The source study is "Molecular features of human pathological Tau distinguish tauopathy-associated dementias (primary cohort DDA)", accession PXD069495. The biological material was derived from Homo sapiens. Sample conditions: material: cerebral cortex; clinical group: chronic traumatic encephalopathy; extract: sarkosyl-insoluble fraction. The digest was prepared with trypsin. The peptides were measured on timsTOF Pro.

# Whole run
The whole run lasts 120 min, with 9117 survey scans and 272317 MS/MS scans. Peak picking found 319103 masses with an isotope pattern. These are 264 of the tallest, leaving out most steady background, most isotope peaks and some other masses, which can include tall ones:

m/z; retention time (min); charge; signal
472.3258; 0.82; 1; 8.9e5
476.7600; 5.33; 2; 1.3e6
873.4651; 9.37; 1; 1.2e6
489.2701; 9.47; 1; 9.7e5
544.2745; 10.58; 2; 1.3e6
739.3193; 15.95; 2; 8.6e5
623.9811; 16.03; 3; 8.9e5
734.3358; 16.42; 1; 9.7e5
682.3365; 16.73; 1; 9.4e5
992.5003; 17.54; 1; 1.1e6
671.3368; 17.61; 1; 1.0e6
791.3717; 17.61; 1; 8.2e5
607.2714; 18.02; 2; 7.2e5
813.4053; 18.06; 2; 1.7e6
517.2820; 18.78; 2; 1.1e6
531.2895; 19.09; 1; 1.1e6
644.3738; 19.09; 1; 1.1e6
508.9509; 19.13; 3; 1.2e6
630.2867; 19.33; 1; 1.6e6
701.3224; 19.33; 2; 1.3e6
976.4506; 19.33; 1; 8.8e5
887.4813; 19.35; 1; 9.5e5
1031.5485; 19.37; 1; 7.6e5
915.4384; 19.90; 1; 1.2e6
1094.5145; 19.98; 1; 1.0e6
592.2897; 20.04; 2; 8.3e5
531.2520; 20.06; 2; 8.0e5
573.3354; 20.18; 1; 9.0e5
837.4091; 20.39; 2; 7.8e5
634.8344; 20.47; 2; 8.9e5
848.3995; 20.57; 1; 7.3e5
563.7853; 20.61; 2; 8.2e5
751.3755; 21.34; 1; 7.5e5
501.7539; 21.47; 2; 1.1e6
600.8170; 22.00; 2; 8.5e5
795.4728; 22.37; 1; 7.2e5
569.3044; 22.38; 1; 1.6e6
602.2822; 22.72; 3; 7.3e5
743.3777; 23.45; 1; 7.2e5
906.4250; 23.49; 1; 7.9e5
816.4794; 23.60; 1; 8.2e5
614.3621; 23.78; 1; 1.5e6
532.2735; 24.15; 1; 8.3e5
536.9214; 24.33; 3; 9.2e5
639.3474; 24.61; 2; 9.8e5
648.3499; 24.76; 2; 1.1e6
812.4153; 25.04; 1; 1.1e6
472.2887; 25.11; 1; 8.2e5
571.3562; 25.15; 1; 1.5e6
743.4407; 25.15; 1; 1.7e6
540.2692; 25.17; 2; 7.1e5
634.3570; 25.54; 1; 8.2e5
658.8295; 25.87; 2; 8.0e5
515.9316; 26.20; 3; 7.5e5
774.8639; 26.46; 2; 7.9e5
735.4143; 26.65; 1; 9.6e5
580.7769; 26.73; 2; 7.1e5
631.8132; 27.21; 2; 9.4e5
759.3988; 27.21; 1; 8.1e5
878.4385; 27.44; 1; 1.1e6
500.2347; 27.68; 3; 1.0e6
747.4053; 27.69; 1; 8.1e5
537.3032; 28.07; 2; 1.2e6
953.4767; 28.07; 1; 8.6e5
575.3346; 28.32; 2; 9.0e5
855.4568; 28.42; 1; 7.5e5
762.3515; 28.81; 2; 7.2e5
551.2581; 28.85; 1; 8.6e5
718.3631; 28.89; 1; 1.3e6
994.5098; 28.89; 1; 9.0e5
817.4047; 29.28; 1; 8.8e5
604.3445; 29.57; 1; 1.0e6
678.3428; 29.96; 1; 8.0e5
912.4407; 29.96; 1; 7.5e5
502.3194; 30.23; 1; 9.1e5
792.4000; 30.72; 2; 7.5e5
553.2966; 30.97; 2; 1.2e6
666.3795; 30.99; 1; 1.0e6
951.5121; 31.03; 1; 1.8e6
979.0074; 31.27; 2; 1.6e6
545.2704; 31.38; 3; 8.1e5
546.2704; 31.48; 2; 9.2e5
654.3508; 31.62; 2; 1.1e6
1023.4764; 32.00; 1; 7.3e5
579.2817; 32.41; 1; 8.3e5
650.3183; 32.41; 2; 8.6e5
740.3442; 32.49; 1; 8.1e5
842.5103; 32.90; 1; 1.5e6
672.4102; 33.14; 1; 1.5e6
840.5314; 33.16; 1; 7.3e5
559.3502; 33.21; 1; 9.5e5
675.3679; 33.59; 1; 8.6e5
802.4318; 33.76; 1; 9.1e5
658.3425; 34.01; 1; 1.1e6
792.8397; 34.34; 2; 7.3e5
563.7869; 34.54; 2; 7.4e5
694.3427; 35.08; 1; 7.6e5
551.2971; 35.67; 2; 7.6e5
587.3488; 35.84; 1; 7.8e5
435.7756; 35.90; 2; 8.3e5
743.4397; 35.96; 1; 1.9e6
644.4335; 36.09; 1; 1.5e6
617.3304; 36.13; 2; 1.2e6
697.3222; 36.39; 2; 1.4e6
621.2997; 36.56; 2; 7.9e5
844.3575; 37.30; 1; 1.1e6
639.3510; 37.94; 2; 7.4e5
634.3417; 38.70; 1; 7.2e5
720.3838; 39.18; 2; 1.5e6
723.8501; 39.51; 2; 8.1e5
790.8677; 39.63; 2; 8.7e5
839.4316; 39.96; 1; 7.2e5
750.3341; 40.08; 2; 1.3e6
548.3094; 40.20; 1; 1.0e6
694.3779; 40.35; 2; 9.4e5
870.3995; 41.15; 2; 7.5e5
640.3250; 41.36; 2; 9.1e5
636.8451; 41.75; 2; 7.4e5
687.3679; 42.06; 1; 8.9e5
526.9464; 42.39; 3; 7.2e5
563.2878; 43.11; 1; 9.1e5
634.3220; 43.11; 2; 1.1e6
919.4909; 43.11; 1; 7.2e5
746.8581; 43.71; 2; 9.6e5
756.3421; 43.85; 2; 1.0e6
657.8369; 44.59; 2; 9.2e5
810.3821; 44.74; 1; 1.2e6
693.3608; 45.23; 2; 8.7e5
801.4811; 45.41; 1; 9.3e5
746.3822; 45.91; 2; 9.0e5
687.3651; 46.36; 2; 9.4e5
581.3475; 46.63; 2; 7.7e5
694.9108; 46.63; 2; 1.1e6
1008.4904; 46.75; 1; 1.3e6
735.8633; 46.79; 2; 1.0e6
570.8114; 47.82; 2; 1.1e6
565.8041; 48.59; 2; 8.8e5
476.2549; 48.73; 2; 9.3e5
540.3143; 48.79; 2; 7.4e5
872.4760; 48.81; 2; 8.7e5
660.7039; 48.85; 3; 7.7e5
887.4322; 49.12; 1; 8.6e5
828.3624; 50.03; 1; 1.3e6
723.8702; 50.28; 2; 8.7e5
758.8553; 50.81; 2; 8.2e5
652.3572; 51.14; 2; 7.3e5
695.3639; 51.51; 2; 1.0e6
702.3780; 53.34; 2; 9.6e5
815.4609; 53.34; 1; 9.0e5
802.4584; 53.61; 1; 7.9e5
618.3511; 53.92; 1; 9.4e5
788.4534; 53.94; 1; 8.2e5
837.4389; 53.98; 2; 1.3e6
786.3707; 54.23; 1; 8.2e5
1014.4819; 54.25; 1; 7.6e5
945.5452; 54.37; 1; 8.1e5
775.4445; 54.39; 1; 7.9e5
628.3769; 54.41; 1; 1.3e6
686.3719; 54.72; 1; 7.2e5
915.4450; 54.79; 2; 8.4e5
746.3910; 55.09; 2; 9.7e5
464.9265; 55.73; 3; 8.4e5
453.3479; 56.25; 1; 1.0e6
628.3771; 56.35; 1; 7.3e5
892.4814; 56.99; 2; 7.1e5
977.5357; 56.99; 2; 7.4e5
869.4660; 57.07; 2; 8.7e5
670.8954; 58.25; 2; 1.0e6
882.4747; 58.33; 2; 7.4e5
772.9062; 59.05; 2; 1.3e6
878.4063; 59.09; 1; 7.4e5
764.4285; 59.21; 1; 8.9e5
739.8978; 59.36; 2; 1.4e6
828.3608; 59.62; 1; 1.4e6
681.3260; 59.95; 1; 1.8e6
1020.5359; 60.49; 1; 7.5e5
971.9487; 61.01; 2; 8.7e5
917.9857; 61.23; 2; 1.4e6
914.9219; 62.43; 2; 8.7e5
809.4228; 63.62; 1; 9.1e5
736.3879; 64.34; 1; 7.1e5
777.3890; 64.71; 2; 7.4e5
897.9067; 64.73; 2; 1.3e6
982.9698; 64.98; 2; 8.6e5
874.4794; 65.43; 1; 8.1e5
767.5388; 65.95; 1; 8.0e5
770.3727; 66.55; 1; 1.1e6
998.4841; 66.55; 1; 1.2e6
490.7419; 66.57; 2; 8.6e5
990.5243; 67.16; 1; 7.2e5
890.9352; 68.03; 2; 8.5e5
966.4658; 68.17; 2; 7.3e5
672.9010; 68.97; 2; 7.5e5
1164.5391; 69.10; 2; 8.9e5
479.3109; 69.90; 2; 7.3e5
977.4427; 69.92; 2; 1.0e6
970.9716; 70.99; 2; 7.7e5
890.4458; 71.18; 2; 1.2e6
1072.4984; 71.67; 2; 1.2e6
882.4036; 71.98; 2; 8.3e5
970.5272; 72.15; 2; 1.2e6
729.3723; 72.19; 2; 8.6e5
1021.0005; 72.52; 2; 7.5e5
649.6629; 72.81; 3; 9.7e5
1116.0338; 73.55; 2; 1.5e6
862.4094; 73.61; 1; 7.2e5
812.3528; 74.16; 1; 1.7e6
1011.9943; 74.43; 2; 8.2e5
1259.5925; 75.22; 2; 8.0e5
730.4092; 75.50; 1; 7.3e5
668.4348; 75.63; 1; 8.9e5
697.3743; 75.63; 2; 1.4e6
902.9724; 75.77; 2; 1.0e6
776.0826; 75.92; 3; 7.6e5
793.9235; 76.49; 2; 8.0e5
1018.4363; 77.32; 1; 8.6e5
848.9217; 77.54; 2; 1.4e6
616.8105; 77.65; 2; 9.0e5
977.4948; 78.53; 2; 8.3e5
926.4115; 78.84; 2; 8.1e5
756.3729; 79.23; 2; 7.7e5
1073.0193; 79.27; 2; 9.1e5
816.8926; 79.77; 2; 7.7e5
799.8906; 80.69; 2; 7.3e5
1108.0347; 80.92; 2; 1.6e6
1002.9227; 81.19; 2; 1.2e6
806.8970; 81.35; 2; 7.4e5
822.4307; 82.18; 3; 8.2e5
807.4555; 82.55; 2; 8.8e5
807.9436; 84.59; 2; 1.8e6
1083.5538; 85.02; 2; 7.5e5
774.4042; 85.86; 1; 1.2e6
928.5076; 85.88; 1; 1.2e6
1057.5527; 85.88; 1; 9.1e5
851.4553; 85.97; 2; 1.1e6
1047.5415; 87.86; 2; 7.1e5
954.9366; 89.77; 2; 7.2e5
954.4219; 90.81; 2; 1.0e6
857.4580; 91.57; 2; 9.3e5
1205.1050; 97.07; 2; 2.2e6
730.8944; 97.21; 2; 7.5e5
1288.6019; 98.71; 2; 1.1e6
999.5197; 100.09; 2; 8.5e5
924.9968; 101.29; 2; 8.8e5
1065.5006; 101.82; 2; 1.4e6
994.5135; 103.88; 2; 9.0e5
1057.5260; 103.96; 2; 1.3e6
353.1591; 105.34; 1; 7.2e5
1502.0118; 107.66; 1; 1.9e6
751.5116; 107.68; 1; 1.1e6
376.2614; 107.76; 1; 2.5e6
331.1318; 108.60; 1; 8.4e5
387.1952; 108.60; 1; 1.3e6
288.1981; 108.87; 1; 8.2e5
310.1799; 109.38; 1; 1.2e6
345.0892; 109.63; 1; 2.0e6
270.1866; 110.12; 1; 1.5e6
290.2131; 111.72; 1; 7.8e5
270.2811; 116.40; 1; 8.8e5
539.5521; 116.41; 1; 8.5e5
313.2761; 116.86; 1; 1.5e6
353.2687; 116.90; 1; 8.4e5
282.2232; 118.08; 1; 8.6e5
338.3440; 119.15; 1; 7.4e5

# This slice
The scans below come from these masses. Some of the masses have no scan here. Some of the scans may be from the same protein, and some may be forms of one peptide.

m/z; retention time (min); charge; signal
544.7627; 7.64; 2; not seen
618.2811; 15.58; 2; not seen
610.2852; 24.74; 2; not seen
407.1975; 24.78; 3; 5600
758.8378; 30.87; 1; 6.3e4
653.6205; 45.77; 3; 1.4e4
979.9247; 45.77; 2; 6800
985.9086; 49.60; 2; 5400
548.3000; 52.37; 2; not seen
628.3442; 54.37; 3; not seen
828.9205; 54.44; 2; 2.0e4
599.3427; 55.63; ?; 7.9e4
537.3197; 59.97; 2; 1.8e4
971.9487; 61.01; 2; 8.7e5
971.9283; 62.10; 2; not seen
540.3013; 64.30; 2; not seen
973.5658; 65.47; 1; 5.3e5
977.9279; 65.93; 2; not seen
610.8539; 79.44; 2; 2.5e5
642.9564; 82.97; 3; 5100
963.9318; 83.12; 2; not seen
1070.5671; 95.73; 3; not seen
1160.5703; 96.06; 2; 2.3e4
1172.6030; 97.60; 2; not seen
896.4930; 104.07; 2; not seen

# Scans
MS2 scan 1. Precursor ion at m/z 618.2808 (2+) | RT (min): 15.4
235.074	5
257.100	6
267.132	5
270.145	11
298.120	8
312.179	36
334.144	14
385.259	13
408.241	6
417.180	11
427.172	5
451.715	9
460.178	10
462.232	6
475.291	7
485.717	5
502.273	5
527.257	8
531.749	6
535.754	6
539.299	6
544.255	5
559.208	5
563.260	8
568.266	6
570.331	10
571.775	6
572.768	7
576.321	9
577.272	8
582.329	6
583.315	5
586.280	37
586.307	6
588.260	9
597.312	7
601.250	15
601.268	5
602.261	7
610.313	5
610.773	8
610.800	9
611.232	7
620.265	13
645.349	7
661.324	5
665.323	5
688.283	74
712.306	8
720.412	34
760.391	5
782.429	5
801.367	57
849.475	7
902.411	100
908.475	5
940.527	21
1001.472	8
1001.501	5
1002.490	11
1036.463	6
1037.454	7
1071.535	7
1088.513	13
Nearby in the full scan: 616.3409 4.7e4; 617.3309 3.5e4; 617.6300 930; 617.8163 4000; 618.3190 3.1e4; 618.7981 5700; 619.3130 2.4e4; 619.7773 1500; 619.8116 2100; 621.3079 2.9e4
Proposed peptide: M(ox)SVTLSC(pam)DHR
Probability: 99%
Protein: Dihydrolipoyllysine-residue acetyltransferase component of pyruvate dehydrogenase complex, mitochondrial (DLAT, P10515)
Peak identities:
mz,ion
902.411,y7
688.283,y5
801.367,y6
586.280,precursor-64^2
312.179,y2
601.250,y4
334.144,b3
1088.513,y9
417.180,b4-18
270.145,b3-64
451.715,y7^2
1001.472,y8
535.754,y9-18^2
235.074,b2

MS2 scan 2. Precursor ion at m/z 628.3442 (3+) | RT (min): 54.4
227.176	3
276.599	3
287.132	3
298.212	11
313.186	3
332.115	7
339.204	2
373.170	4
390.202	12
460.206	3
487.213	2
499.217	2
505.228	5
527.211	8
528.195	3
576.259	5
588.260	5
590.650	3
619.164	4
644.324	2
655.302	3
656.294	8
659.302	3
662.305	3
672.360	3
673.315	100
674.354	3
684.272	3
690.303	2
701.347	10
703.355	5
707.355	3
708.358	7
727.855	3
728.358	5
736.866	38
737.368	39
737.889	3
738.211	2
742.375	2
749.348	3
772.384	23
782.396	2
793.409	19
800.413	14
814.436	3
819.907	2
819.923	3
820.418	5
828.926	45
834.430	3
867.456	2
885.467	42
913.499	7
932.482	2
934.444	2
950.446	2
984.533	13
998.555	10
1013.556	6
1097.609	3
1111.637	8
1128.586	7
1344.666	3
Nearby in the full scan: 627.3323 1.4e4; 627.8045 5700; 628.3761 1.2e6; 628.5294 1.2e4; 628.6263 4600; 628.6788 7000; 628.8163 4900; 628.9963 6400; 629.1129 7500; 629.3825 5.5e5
Proposed peptide: ILAIGASEDKLVPADNEK
Probability: 99%
Protein: Dihydrolipoyllysine-residue acetyltransferase component of pyruvate dehydrogenase complex, mitochondrial (DLAT, P10515)
Peak identities:
mz,ion
673.315,y6
828.926,y16^2
885.467,y8
737.368,y14^2 M+1
736.866,y14^2
772.384,y7
793.409,y15^2
390.202,y3
298.212,b3
998.555,b10
656.294,y6-17
1111.637,b11
527.211,int(PADNE)
708.358,y13^2
1128.586,y10
1013.556,y9
576.259,y5
505.228,y4
820.418,y16-17^2
728.358,y14-17^2
373.170,y3-17
590.650,y17^3
460.206,int(SEDK)
727.855,y14-18^2
227.176,b2
1344.666,y12
313.186,int(AIGA)
655.302,y6-18
819.923,y16-18^2
487.213,y4-18
867.456,y8-18

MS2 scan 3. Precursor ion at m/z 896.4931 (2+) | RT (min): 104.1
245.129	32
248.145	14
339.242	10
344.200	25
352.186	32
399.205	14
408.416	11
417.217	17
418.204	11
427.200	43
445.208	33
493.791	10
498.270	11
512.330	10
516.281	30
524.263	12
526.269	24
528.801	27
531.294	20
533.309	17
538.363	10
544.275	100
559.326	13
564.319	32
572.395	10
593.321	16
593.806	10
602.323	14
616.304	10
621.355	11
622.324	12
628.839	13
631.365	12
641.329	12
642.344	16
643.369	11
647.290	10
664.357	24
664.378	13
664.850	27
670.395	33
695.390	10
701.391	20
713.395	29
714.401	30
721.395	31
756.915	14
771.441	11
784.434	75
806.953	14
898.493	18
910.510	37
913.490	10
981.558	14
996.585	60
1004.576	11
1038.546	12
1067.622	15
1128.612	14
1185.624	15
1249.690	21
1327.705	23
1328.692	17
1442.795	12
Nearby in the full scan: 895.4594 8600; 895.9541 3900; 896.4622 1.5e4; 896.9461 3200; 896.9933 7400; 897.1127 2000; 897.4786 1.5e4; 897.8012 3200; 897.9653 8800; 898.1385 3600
Proposed peptide: EAPFVPVGIAGFAAIVAY
Probability: 99%
Protein: HIG1 domain family member 1A, mitochondrial (HIGD1A, Q9Y241)
Peak identities:
mz,ion
544.275,b5
427.200,b4-18
910.510,b9
445.208,b4
352.186,y3
516.281,a5
526.269,b5-18
1327.705,b14
417.217,a4
1185.624,b12
981.558,b10
1038.546,b11
641.329,b6

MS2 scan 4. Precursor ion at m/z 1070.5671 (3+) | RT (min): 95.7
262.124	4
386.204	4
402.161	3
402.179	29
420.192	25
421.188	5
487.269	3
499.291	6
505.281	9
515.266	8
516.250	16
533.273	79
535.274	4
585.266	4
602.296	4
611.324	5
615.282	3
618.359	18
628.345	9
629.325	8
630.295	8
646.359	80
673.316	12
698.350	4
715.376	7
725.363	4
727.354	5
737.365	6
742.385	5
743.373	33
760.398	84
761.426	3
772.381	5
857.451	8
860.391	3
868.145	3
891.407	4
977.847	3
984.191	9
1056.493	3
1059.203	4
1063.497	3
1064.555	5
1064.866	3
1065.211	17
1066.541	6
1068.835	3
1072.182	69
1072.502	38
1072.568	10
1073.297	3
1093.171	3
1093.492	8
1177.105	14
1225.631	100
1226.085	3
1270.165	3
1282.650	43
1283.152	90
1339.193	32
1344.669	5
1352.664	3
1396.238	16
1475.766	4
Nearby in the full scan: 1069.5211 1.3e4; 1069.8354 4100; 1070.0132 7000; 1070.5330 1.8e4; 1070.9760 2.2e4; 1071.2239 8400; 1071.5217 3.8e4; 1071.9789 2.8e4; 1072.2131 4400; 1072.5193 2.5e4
Compared with scan 2, the neutral mass is about 1326.67 Da heavier. The peaks in common include scan 2's y6, y7 and y12.
Proposed peptide: NFSAIINPPQAC(pam)ILAIGASEDKLVPADNEK
Probability: 90%
Protein: Dihydrolipoyllysine-residue acetyltransferase component of pyruvate dehydrogenase complex, mitochondrial (DLAT, P10515)
Peak identities:
mz,ion
1225.631,y23^2
1283.152,y24^2 M+1
760.398,b7
646.359,b6
533.273,b5
1282.650,y24^2
743.373,b7-17
1339.193,y25^2
402.179,b4-18
420.192,b4
618.359,a6
516.250,b5-17
1177.105,y22^2
673.316,y6
628.345,b6-18
505.281,a5
857.451,b8
629.325,y11^2
515.266,b5-18
772.381,y7
1064.555,y20^2
1344.669,y12
742.385,b7-18
262.124,b2
1064.866,precursor-17^3

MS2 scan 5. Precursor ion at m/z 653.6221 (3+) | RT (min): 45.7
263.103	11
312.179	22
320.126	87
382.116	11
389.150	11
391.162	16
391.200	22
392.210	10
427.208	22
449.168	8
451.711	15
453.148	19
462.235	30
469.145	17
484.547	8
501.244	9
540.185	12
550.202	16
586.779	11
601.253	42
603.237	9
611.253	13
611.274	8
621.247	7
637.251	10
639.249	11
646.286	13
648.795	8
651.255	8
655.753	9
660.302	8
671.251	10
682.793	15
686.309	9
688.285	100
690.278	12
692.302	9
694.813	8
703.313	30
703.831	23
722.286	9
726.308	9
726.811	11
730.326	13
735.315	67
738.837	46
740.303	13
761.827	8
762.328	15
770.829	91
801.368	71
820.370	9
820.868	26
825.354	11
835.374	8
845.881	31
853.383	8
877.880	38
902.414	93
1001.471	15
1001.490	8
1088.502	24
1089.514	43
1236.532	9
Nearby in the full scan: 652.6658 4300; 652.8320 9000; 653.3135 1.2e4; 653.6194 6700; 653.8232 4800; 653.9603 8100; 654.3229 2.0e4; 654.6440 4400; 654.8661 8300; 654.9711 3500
Compared with scan 1, this peptide measures about 723.30 Da heavier. Shared peaks include that scan's y2, y4, y5, y6, y7, y7^2, y8 and y9.
Proposed peptide: GFDVASM(ox)M(ox)SVTLSC(pam)DHR
Probability: 99%
Protein: Dihydrolipoyllysine-residue acetyltransferase component of pyruvate dehydrogenase complex, mitochondrial (DLAT, P10515)
Peak identities:
mz,ion
688.285,y5
902.414,y7
770.829,y13^2
320.126,b3
801.368,y6
735.315,y12^2
738.837,y13-64^2
601.253,y4
877.880,y15^2
845.881,y15-64^2
703.313,y12-64^2
1088.502,y9
312.179,y2
427.208,y3
453.148,int(ASM(ox)M(ox))
469.145,int(SM(ox)M(ox)S)
451.711,y7^2
682.793,y11-18^2
762.328,y13-17^2
263.103,int(FD)
726.811,y12-17^2
671.251,y5-17
726.308,y12-18^2
820.370,y14^2
501.244,y8^2
660.302,b7-64
1001.490,y8
761.827,y13-18^2

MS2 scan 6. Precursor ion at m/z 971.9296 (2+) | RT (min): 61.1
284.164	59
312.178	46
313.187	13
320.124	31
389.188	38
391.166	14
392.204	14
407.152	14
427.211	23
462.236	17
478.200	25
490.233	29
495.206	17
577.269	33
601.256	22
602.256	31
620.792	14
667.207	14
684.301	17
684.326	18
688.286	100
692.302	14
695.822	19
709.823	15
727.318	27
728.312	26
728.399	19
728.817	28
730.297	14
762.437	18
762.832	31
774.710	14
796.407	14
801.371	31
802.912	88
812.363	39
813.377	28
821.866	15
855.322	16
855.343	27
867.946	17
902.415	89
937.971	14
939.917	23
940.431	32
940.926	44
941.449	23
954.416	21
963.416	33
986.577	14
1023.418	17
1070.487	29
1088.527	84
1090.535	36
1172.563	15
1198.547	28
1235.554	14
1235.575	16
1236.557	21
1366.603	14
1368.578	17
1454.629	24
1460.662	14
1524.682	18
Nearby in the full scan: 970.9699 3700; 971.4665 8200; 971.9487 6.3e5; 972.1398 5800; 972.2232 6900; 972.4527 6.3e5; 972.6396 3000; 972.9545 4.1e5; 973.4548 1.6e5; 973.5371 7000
Against scan 5, the neutral mass is about 16.00 Da lighter. Shared peaks include scan 5's b3, y2, y3, y4, y5, y6, y7 and y9. Shifted by that mass, divided by the ion's charge: that scan's y12^2 to 727.318, y13^2 to 762.832, y14^2 to 812.363.
Proposed peptide: GFDVASMM(ox)SVTLSC(pam)DHR
Probability: 95%
Protein: Dihydrolipoyllysine-residue acetyltransferase component of pyruvate dehydrogenase complex, mitochondrial (DLAT, P10515)
Peak identities:
mz,ion
688.286,y5
902.415,y7
1088.527,y9
312.178,y2
812.363,y14^2
389.188,int(VASM)
577.269,b6
963.416,precursor-17^2
320.124,b3
762.832,y13^2
801.371,y6
1070.487,y9-18
490.233,b5
855.343,b8
727.318,y12^2
427.211,y3
601.256,y4
1236.557,y10 M+1
1524.682,y13
1023.418,b10-18
462.236,a5
1366.603,y11
1235.554,y10
1460.662,y13-64

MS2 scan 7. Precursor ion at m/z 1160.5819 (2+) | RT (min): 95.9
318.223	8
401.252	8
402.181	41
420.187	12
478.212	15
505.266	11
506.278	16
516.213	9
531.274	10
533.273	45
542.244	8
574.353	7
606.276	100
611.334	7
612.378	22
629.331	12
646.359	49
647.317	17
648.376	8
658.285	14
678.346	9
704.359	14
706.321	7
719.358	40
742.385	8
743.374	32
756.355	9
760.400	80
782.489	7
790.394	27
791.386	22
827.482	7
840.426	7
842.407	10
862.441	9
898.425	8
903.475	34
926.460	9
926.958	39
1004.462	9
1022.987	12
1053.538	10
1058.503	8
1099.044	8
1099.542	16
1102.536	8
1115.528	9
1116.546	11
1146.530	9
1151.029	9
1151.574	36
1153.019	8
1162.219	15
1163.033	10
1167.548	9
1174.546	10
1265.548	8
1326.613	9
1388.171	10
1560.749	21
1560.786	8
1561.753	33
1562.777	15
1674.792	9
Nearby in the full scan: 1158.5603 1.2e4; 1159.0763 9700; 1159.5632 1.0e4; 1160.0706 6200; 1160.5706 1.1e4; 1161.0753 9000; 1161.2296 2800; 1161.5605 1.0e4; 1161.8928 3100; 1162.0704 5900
Proposed peptide: NFSAIINPPQAC(triox)ILAIGASEDK
Probability: 40%
Protein: Dihydrolipoyllysine-residue acetyltransferase component of pyruvate dehydrogenase complex, mitochondrial (DLAT, P10515), if the peptide is right
Peak identities:
mz,ion
606.276,y6
760.400,b7
646.359,b6
533.273,b5
402.181,b4-18
719.358,y7
1151.574,precursor-18^2
903.475,y9
1561.753,y15 M+1
743.374,b7-17
790.394,y8
1560.749,y15
478.212,y4
658.285,int(PPQAC(triox)I)
420.187,b4
629.331,b6-17
1674.792,y16
1167.548,y11
742.385,b7-18
840.426,b8-17

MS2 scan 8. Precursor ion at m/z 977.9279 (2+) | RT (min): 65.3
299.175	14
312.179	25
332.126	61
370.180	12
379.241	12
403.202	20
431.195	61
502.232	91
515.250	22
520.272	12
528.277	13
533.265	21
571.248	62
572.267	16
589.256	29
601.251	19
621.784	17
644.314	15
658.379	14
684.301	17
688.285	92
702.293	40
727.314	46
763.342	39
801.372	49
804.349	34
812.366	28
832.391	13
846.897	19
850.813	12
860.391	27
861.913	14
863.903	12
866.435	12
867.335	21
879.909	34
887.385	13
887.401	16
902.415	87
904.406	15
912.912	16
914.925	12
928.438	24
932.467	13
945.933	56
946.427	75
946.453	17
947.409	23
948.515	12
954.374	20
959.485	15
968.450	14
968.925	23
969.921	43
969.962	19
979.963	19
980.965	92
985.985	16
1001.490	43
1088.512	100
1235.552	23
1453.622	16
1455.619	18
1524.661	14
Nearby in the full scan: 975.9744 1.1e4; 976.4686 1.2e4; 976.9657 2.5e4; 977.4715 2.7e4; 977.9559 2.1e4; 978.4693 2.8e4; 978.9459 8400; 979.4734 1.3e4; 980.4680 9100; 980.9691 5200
Proposed peptide: unidentified

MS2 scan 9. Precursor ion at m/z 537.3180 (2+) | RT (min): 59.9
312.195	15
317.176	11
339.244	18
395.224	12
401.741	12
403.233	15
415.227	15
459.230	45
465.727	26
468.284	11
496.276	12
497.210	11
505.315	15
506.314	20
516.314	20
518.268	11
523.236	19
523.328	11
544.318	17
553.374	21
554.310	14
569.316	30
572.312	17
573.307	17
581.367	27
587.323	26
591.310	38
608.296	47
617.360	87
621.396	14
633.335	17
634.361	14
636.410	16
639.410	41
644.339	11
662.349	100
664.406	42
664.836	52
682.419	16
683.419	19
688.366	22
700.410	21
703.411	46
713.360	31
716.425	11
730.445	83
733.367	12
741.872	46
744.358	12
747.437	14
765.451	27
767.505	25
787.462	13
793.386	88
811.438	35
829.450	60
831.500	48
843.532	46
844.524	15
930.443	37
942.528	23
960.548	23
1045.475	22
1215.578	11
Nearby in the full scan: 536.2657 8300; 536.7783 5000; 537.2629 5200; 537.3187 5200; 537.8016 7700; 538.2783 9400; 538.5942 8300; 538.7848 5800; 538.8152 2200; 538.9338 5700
Proposed peptide: LEKPITM(ox)LL
Probability: 99%
Protein: Dihydrolipoyllysine-residue acetyltransferase component of pyruvate dehydrogenase complex, mitochondrial (DLAT, P10515)
Peak identities:
mz,ion
829.450,b7
831.500,y7
703.411,y6
664.406,b6-18
639.410,y6-64
811.438,b7-18
765.451,b7-64
581.367,b5
767.505,y7-64
942.528,b8
960.548,y8
553.374,a5
682.419,b6
415.227,b7^2
468.284,b4

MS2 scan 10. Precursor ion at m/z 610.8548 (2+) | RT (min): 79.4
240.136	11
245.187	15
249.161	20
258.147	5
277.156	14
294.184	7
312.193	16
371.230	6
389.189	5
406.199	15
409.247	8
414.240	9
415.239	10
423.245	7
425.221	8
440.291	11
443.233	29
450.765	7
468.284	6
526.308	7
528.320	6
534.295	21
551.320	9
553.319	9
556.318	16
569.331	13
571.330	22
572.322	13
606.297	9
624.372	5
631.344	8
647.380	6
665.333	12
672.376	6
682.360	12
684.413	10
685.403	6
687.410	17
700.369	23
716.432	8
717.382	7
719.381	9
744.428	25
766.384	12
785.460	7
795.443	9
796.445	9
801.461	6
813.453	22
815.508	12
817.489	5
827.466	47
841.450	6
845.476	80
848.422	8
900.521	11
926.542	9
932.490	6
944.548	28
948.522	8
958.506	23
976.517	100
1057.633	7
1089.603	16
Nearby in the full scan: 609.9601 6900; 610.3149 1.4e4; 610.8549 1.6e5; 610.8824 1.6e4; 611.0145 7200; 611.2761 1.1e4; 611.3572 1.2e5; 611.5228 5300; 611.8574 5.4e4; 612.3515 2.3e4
Proposed peptide: YLEKPITMLL
Probability: 99%
Protein: Dihydrolipoyllysine-residue acetyltransferase component of pyruvate dehydrogenase complex, mitochondrial (DLAT, P10515)
Peak identities:
mz,ion
976.517,b8
845.476,b7
827.466,b7-18
443.233,int(PITM)
944.548,y8
744.428,b6
958.506,b8-18
534.295,b4
249.161,a2
687.410,y6
1089.603,b9
556.318,int(PITML)
312.193,int(PIT)
406.199,b3
245.187,y2
277.156,b2
815.508,y7
440.291,int(KPIT)
240.136,int(EK-18)
926.542,y8-18
414.240,b7-18^2
631.344,b5
948.522,a8
716.432,a6
294.184,int(PIT-18)
1057.633,y9
423.245,b7^2
371.230,int(LEK)
468.284,int(LEKP)
258.147,int(EK)

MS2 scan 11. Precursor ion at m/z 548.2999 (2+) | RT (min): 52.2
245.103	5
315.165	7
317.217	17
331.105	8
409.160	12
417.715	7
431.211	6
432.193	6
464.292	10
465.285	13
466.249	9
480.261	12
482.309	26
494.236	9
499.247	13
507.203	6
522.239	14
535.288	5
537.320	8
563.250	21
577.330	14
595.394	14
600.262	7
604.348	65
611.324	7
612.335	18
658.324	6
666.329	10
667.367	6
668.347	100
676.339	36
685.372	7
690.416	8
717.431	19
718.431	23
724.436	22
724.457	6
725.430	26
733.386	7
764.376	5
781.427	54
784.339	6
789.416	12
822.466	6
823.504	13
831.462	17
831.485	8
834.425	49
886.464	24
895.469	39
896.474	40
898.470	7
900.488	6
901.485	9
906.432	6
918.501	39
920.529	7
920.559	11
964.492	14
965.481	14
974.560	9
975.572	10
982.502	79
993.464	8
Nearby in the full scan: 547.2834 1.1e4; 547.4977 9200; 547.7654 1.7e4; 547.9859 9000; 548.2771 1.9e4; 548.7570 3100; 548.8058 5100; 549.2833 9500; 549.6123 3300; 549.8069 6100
Proposed peptide: ISNLGM(ox)FGIK
Probability: 99%
Protein: Dihydrolipoyllysine-residue acetyltransferase component of pyruvate dehydrogenase complex, mitochondrial (DLAT, P10515)
Peak identities:
mz,ion
668.347,y6
982.502,y9
604.348,y6-64
781.427,y7
896.474,y8 M+1
918.501,y9-64
895.469,y8
717.431,y7-64
317.217,y3
965.481,y9-17
964.492,y9-18
464.292,y4
315.165,b3
611.324,y5
432.193,int(NLGM(ox))

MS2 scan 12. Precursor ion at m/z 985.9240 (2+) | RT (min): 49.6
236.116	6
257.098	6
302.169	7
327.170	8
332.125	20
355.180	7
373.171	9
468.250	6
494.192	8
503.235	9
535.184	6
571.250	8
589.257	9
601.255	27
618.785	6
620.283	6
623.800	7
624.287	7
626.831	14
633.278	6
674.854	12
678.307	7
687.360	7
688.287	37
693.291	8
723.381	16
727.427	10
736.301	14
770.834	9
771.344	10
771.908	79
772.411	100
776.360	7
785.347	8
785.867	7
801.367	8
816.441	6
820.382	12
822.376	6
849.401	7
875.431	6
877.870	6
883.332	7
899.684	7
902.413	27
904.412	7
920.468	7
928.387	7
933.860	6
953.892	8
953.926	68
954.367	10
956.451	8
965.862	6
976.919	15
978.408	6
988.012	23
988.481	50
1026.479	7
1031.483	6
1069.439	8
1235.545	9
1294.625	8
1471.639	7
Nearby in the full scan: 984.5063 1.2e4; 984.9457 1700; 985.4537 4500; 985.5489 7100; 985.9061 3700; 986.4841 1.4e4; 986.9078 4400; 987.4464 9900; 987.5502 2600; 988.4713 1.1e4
Proposed peptide: (fo)-GFDVASMM(ox)SVTLSC(pam)DHR
Probability: 25%
Next best: GFDVAS(fo)MM(ox)SVTLSC(pam)DHR (confidence 5%)
Same sequence; the site is what is uncertain.
Protein: Dihydrolipoyllysine-residue acetyltransferase component of pyruvate dehydrogenase complex, mitochondrial (DLAT, P10515), if the peptide is right
Peak identities, assuming the first:
mz,ion
953.926,precursor-64^2
688.287,y5
601.255,y4
902.413,y7
976.919,precursor-18^2
736.301,b7
1235.545,y10
801.367,y6
1069.439,b10
883.332,b8

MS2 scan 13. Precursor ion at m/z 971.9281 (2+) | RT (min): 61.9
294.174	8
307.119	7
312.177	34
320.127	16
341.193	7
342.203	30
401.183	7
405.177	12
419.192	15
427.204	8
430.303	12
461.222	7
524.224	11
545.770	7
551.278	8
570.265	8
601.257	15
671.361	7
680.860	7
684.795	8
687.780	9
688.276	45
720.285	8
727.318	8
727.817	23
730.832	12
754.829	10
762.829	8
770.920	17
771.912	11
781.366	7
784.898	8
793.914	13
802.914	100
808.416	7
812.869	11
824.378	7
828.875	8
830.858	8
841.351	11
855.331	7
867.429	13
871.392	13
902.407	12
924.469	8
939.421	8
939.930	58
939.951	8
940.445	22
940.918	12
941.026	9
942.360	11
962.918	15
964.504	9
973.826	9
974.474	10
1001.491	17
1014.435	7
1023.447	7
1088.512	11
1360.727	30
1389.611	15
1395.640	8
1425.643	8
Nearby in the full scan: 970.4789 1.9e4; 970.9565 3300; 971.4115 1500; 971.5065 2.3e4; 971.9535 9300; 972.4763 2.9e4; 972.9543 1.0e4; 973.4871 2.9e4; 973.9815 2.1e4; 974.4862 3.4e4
Same precursor as scan 6. A modification may sit on another residue here, which would move the fragments between the two sites. Recurring here: that scan's y2, y3, y4, y5, y7, y9, y12^2 and y13^2.
Proposed peptide: GFDVASM(ox)MSVTLSC(pam)DHR
Probability: 65%
Next best: GFDVASMM(ox)SVTLSC(pam)DHR (confidence 35%)
Same sequence; the site is what is uncertain.
Protein: Dihydrolipoyllysine-residue acetyltransferase component of pyruvate dehydrogenase complex, mitochondrial (DLAT, P10515)
Peak identities, assuming the first:
mz,ion
939.930,precursor-64^2
688.276,y5
312.177,y2
1001.491,y8
320.127,b3
962.918,precursor-18^2
419.192,b4
601.257,y4
730.832,y13-64^2
405.177,int(VASM(ox))
902.407,y7
1088.512,y9
942.360,b9
427.204,y3
727.318,y12^2
762.829,y13^2
401.183,b4-18
855.331,b8
1023.447,b10-18

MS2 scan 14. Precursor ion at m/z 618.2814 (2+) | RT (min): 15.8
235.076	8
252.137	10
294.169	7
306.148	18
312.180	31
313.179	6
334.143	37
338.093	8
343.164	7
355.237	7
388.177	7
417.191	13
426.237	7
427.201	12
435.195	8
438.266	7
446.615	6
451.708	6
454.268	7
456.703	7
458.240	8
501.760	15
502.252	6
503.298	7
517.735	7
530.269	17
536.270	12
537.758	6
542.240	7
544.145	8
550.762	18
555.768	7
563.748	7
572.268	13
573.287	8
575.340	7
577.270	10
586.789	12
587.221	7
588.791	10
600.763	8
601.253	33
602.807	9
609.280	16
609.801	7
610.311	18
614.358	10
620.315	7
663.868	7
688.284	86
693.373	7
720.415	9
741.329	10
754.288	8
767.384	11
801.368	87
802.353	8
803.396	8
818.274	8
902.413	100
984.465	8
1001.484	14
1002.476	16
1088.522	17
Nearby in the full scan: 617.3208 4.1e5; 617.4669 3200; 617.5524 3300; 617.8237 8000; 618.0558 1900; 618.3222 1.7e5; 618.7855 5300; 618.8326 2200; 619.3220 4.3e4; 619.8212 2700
The same precursor as scan 1 and at about the same time. Shared peaks include scan 1's y2, y4, y5, y6, y7, y7^2, y8 and y9.
Proposed peptide: M(ox)SVTLSC(pam)DHR
Probability: 99%
Protein: Dihydrolipoyllysine-residue acetyltransferase component of pyruvate dehydrogenase complex, mitochondrial (DLAT, P10515)
Peak identities:
mz,ion
902.413,y7
801.368,y6
688.284,y5
334.143,b3
601.253,y4
312.180,y2
306.148,a3
1088.522,y9
530.269,b5-18
609.280,precursor-18^2
1001.484,y8
427.201,y3
235.076,b2
435.195,b4
984.465,y8-17
294.169,y2-18
451.708,y7^2

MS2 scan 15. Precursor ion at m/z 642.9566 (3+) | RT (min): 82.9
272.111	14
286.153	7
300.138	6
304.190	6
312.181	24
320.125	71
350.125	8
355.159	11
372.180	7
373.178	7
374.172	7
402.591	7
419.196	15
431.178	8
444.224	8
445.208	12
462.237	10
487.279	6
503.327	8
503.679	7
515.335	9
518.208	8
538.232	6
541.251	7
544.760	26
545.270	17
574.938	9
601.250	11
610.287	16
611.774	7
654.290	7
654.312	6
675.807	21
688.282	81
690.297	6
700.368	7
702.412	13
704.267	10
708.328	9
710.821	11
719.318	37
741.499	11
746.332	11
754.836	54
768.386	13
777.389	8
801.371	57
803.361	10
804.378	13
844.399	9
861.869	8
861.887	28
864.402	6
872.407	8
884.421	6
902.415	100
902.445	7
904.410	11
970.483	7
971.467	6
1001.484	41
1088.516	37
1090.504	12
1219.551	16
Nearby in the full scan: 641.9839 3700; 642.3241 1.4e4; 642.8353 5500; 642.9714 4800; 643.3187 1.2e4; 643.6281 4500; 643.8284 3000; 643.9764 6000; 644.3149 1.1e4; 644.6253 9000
Compared with scan 6, the neutral mass is about 16.00 Da lighter. Recurring here: that scan's b3, y2, y4, y5, y6, y7 and y9. Shifted by that mass, divided by the ion's charge: scan 6's y10 to 1219.551, y12^2 to 719.318, y13^2 to 754.836, y14^2 to 804.378.
Proposed peptide: GFDVASMMSVTLSC(pam)DHR
Probability: 99%
Protein: Dihydrolipoyllysine-residue acetyltransferase component of pyruvate dehydrogenase complex, mitochondrial (DLAT, P10515)
Peak identities:
mz,ion
902.415,y7
688.282,y5
320.125,b3
801.371,y6
754.836,y13^2
1001.484,y8
719.318,y12^2
1088.516,y9
861.887,y15^2
544.760,y9^2
312.181,y2
675.807,y11^2
1219.551,y10
610.287,y10^2
419.196,b4
804.378,y14^2
601.250,y4
746.332,y13-17^2
690.297,b7-18

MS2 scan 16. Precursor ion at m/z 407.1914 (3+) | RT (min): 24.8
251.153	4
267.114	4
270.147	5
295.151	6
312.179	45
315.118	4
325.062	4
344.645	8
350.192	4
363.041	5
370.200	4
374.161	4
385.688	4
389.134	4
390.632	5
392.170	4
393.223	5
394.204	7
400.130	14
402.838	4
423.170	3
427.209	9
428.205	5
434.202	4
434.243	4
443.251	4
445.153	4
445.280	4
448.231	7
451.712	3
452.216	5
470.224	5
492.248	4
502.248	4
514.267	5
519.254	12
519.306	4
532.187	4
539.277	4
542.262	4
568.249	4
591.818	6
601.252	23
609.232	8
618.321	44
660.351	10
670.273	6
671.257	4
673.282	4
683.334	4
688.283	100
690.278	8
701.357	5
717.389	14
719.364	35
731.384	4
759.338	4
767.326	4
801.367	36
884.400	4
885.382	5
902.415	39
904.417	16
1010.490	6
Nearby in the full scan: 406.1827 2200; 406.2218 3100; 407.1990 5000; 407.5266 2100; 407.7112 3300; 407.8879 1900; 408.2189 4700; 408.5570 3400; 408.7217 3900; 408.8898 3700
Against scan 1, this peptide measures about 15.99 Da lighter. The peaks in common include scan 1's y2, y4, y5, y6, y7 and y7^2.
Proposed peptide: MSVTLSC(pam)DHR
Probability: 99%
Protein: Dihydrolipoyllysine-residue acetyltransferase component of pyruvate dehydrogenase complex, mitochondrial (DLAT, P10515)
Peak identities:
mz,ion
688.283,y5
312.179,y2
902.415,y7
801.367,y6
601.252,y4
427.209,y3
344.645,y5^2
670.273,y5-18
295.151,y2-17
885.382,y7-17
514.267,b5-18
671.257,y5-17
884.400,y7-18
451.712,y7^2

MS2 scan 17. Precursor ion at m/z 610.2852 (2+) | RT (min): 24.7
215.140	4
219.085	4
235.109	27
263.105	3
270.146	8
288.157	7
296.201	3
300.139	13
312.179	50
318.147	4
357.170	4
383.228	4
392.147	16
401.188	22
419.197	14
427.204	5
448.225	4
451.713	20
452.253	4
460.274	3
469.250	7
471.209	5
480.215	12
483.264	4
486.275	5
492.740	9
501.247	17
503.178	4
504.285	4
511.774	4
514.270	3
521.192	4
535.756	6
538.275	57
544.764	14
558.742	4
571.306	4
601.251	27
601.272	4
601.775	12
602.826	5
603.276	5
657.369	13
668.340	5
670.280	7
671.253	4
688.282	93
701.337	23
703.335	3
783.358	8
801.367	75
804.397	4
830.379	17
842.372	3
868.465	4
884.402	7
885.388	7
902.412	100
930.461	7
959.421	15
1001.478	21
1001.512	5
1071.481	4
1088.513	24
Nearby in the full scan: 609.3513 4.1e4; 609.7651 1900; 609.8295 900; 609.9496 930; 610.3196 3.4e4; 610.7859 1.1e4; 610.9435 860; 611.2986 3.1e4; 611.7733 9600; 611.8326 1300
Same neutral mass as scan 16, in a different charge state and at about the same time. Recurring here: that scan's y2, y3, y4, y5, y6, y7 and y7^2.
Proposed peptide: MSVTLSC(pam)DHR
Probability: 99%
Protein: Dihydrolipoyllysine-residue acetyltransferase component of pyruvate dehydrogenase complex, mitochondrial (DLAT, P10515)
Peak identities:
mz,ion
902.412,y7
688.282,y5
801.367,y6
312.179,y2
601.251,y4
1088.513,y9
401.188,y6^2
1001.478,y8
451.713,y7^2
501.247,y8^2
544.764,y9^2
419.197,b4
300.139,b3-18
601.775,precursor-17^2
492.740,y8-17^2
270.146,int(SVT-18)
783.358,y6-18
885.388,y7-17
288.157,int(SVT)
670.280,y5-18
884.402,y7-18
535.756,y9-18^2
427.204,y3
671.253,y5-17
601.272,precursor-18^2
1071.481,y9-17
215.140,int(TL)
318.147,b3
514.270,b5-18

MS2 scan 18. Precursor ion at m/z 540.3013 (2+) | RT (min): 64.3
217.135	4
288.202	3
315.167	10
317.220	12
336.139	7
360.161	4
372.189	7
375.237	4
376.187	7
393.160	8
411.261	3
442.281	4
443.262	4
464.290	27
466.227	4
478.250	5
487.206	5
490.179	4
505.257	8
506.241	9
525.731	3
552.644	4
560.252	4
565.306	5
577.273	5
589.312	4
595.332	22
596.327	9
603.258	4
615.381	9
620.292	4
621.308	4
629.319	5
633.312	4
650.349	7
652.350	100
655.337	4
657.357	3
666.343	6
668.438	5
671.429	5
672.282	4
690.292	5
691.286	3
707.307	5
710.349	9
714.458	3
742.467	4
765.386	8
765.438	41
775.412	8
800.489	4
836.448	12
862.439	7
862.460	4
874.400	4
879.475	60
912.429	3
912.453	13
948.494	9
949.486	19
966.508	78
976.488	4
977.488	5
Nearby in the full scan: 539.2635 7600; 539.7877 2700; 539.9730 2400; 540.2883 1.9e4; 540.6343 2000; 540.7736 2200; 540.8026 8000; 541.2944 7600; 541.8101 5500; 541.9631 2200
Compared with scan 11, this peptide measures about 16.00 Da lighter. The peaks in common include scan 11's b3, y3 and y4. Shifted by that mass: that scan's y5 to 595.332, y6 to 652.350, y7 to 765.438, y8 to 879.475, y9 to 966.508.
Proposed peptide: ISNLGMFGIK
Probability: 99%
Protein: Dihydrolipoyllysine-residue acetyltransferase component of pyruvate dehydrogenase complex, mitochondrial (DLAT, P10515)
Peak identities:
mz,ion
652.350,y6
966.508,y9
879.475,y8
765.438,y7
464.290,y4
595.332,y5
949.486,y9-17
317.220,y3
315.167,b3
948.494,y9-18
393.160,int(GMFG)
336.139,int(GMF)
372.189,int(SNLG)
862.439,y8-17

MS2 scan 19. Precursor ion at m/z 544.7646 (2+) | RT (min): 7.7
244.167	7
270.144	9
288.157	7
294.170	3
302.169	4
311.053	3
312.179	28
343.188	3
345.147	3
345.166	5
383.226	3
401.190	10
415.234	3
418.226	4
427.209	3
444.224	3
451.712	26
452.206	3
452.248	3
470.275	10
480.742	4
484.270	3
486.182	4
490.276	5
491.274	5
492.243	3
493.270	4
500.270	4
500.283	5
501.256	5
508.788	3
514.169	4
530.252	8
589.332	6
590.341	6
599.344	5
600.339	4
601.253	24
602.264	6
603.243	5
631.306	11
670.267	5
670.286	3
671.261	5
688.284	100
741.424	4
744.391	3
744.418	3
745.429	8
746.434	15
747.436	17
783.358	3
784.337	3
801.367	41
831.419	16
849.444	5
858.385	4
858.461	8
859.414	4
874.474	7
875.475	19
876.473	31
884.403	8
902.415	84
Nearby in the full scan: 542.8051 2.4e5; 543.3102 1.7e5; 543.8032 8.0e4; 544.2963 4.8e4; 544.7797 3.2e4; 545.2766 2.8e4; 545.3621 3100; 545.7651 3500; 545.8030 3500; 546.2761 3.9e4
Compared with scan 16, the neutral mass is about 131.04 Da lighter. The peaks in common include scan 16's y2, y3, y4, y5, y6, y7 and y7^2.
Proposed peptide: SVTLSC(pam)DHR
Probability: 99%
Protein: Dihydrolipoyllysine-residue acetyltransferase component of pyruvate dehydrogenase complex, mitochondrial (DLAT, P10515)
Peak identities:
mz,ion
688.284,y5
902.415,y7
801.367,y6
312.179,y2
451.712,y7^2
601.253,y4
401.190,y6^2
270.144,b3-18
884.403,y7-18
288.157,b3
671.261,y5-17
514.169,int(SC(pam)DH)
784.337,y6-17
492.243,y8-18^2
427.209,y3
383.226,b4-18
783.358,y6-18
294.170,y2-18

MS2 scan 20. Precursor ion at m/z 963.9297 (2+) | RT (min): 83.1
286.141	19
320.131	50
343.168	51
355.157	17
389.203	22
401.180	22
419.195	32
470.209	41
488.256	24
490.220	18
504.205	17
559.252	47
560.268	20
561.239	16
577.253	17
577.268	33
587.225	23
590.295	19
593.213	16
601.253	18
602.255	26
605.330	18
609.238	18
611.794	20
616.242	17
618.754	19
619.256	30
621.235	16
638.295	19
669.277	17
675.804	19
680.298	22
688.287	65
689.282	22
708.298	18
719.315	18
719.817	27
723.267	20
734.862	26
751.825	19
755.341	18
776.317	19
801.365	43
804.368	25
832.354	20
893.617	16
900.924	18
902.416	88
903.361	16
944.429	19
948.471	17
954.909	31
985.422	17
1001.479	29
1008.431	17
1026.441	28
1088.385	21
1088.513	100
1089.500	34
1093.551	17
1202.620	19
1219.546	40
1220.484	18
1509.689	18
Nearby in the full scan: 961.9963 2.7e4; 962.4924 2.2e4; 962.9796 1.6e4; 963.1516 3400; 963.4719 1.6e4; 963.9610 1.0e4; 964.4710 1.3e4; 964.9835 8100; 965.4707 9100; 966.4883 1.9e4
The same neutral mass as scan 15, at another charge and at about the same time. The peaks in common include that scan's y6, y7, y8, y9, y10, y11^2, y12^2 and y14^2.
Proposed peptide: GFDVASMMSVTLSC(pam)DHR
Probability: 99%
Protein: Dihydrolipoyllysine-residue acetyltransferase component of pyruvate dehydrogenase complex, mitochondrial (DLAT, P10515)
Peak identities:
mz,ion
1088.513,y9
902.416,y7
688.287,y5
559.252,b6-18
801.365,y6
1219.546,y10
577.268,b6
419.195,b4
954.909,precursor-18^2
1001.479,y8
719.817,y12^2 M+1
804.368,y14^2
401.180,b4-18
286.141,int(DVA)
675.804,y11^2
708.298,b7
719.315,y12^2
490.220,b5
601.253,y4

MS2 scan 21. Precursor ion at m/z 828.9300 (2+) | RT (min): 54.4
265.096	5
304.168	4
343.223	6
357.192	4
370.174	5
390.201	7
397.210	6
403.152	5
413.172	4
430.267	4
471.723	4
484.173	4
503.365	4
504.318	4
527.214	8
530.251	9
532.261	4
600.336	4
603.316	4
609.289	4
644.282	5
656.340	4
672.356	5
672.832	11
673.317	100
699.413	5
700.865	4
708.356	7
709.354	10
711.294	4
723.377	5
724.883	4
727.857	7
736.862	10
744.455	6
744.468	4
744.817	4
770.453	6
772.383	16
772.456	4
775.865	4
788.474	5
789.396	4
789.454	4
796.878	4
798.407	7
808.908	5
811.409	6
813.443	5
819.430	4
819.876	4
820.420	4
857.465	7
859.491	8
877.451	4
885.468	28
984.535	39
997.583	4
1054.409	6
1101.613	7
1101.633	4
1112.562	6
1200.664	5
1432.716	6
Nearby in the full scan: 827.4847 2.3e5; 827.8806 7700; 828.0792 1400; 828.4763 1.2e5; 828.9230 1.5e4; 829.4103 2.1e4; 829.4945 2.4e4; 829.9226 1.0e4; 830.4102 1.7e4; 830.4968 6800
Compared with scan 2, the neutral mass is about 226.17 Da lighter. Shared peaks include scan 2's y3, y6, y13^2 and y14^2. Shifted by that mass: scan 2's b10 to 772.383 (b8 here), b11 to 885.468 (b9 here).
Proposed peptide: AIGASEDKLVPADNEK
Probability: 99%
Protein: Dihydrolipoyllysine-residue acetyltransferase component of pyruvate dehydrogenase complex, mitochondrial (DLAT, P10515)
Peak identities:
mz,ion
673.317,y6
984.535,b10
885.468,b9
772.383,b8
672.832,y12^2
736.862,y14^2
390.201,y3
708.356,y13^2
727.857,y14-18^2
644.282,b7
820.420,precursor-17^2

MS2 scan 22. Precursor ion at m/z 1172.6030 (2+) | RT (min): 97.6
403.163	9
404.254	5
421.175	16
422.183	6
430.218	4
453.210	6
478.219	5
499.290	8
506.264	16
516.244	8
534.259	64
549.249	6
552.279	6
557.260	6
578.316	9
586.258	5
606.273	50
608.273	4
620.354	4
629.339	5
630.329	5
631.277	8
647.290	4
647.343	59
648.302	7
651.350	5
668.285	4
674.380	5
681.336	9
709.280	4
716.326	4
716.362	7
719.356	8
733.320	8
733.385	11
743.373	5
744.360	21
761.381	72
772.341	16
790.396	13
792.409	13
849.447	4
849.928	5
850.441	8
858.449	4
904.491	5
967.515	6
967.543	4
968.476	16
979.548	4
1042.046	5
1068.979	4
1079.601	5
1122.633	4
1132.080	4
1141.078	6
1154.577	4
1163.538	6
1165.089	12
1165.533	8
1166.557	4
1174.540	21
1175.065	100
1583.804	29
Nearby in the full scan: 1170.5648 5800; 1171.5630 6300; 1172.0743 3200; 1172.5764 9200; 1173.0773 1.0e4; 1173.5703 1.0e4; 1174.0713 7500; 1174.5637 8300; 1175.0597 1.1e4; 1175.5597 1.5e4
Proposed peptide: N(deam)FSAIINPPQAC(pam)ILAIGASEDK
Probability: 90%
Protein: Dihydrolipoyllysine-residue acetyltransferase component of pyruvate dehydrogenase complex, mitochondrial (DLAT, P10515)
Peak identities:
mz,ion
761.381,b7
534.259,b5
647.343,b6
606.273,y6
1583.804,y15
744.360,b7-17
421.175,b4
506.264,a5
790.396,y8
792.409,y15^2
733.385,a7
403.163,b4-18
681.336,int(PPQAC(pam)I)
719.356,y7
516.244,b5-18
549.249,y5
743.373,b7-18
478.219,y4
629.339,b6-18
858.449,b8
1154.577,b11

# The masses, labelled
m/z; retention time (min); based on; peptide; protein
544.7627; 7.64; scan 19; SVTLSC(pam)DHR; DLAT
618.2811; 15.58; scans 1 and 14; M(ox)SVTLSC(pam)DHR; DLAT
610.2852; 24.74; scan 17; MSVTLSC(pam)DHR; DLAT
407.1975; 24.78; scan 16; MSVTLSC(pam)DHR; DLAT
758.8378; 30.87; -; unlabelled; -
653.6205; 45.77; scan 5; GFDVASM(ox)M(ox)SVTLSC(pam)DHR; DLAT
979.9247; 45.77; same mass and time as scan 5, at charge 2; GFDVASM(ox)M(ox)SVTLSC(pam)DHR; DLAT
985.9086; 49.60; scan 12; (fo)-GFDVASMM(ox)SVTLSC(pam)DHR (only a guess); DLAT, if the peptide is right
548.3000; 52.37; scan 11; ISNLGM(ox)FGIK; DLAT
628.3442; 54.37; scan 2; ILAIGASEDKLVPADNEK; DLAT
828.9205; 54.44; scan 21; AIGASEDKLVPADNEK; DLAT
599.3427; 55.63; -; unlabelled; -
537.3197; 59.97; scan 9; LEKPITM(ox)LL; DLAT
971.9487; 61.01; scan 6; GFDVASMM(ox)SVTLSC(pam)DHR; DLAT
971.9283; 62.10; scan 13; GFDVASM(ox)MSVTLSC(pam)DHR (site uncertain); DLAT
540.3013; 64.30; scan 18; ISNLGMFGIK; DLAT
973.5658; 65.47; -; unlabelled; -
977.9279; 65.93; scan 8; unlabelled; -
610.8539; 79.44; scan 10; YLEKPITMLL; DLAT
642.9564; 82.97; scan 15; GFDVASMMSVTLSC(pam)DHR; DLAT
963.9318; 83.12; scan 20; GFDVASMMSVTLSC(pam)DHR; DLAT
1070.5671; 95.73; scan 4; NFSAIINPPQAC(pam)ILAIGASEDKLVPADNEK; DLAT
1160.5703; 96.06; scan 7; NFSAIINPPQAC(triox)ILAIGASEDK (only a guess); DLAT, if the peptide is right
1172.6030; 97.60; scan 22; N(deam)FSAIINPPQAC(pam)ILAIGASEDK; DLAT
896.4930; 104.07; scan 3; EAPFVPVGIAGFAAIVAY; HIGD1A

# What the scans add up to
- Scans 1, 2, 4, 5, 6, 9, 10, 11, 13, 14, 15, 16, 17, 18, 19, 20, 21 and 22: 10 peptides of Dihydrolipoyllysine-residue acetyltransferase component of pyruvate dehydrogenase complex, mitochondrial (DLAT, P10515). These scans cover residues 565-621 and 638-647 of its 647 residues. Scans 7 and 12 may belong here too.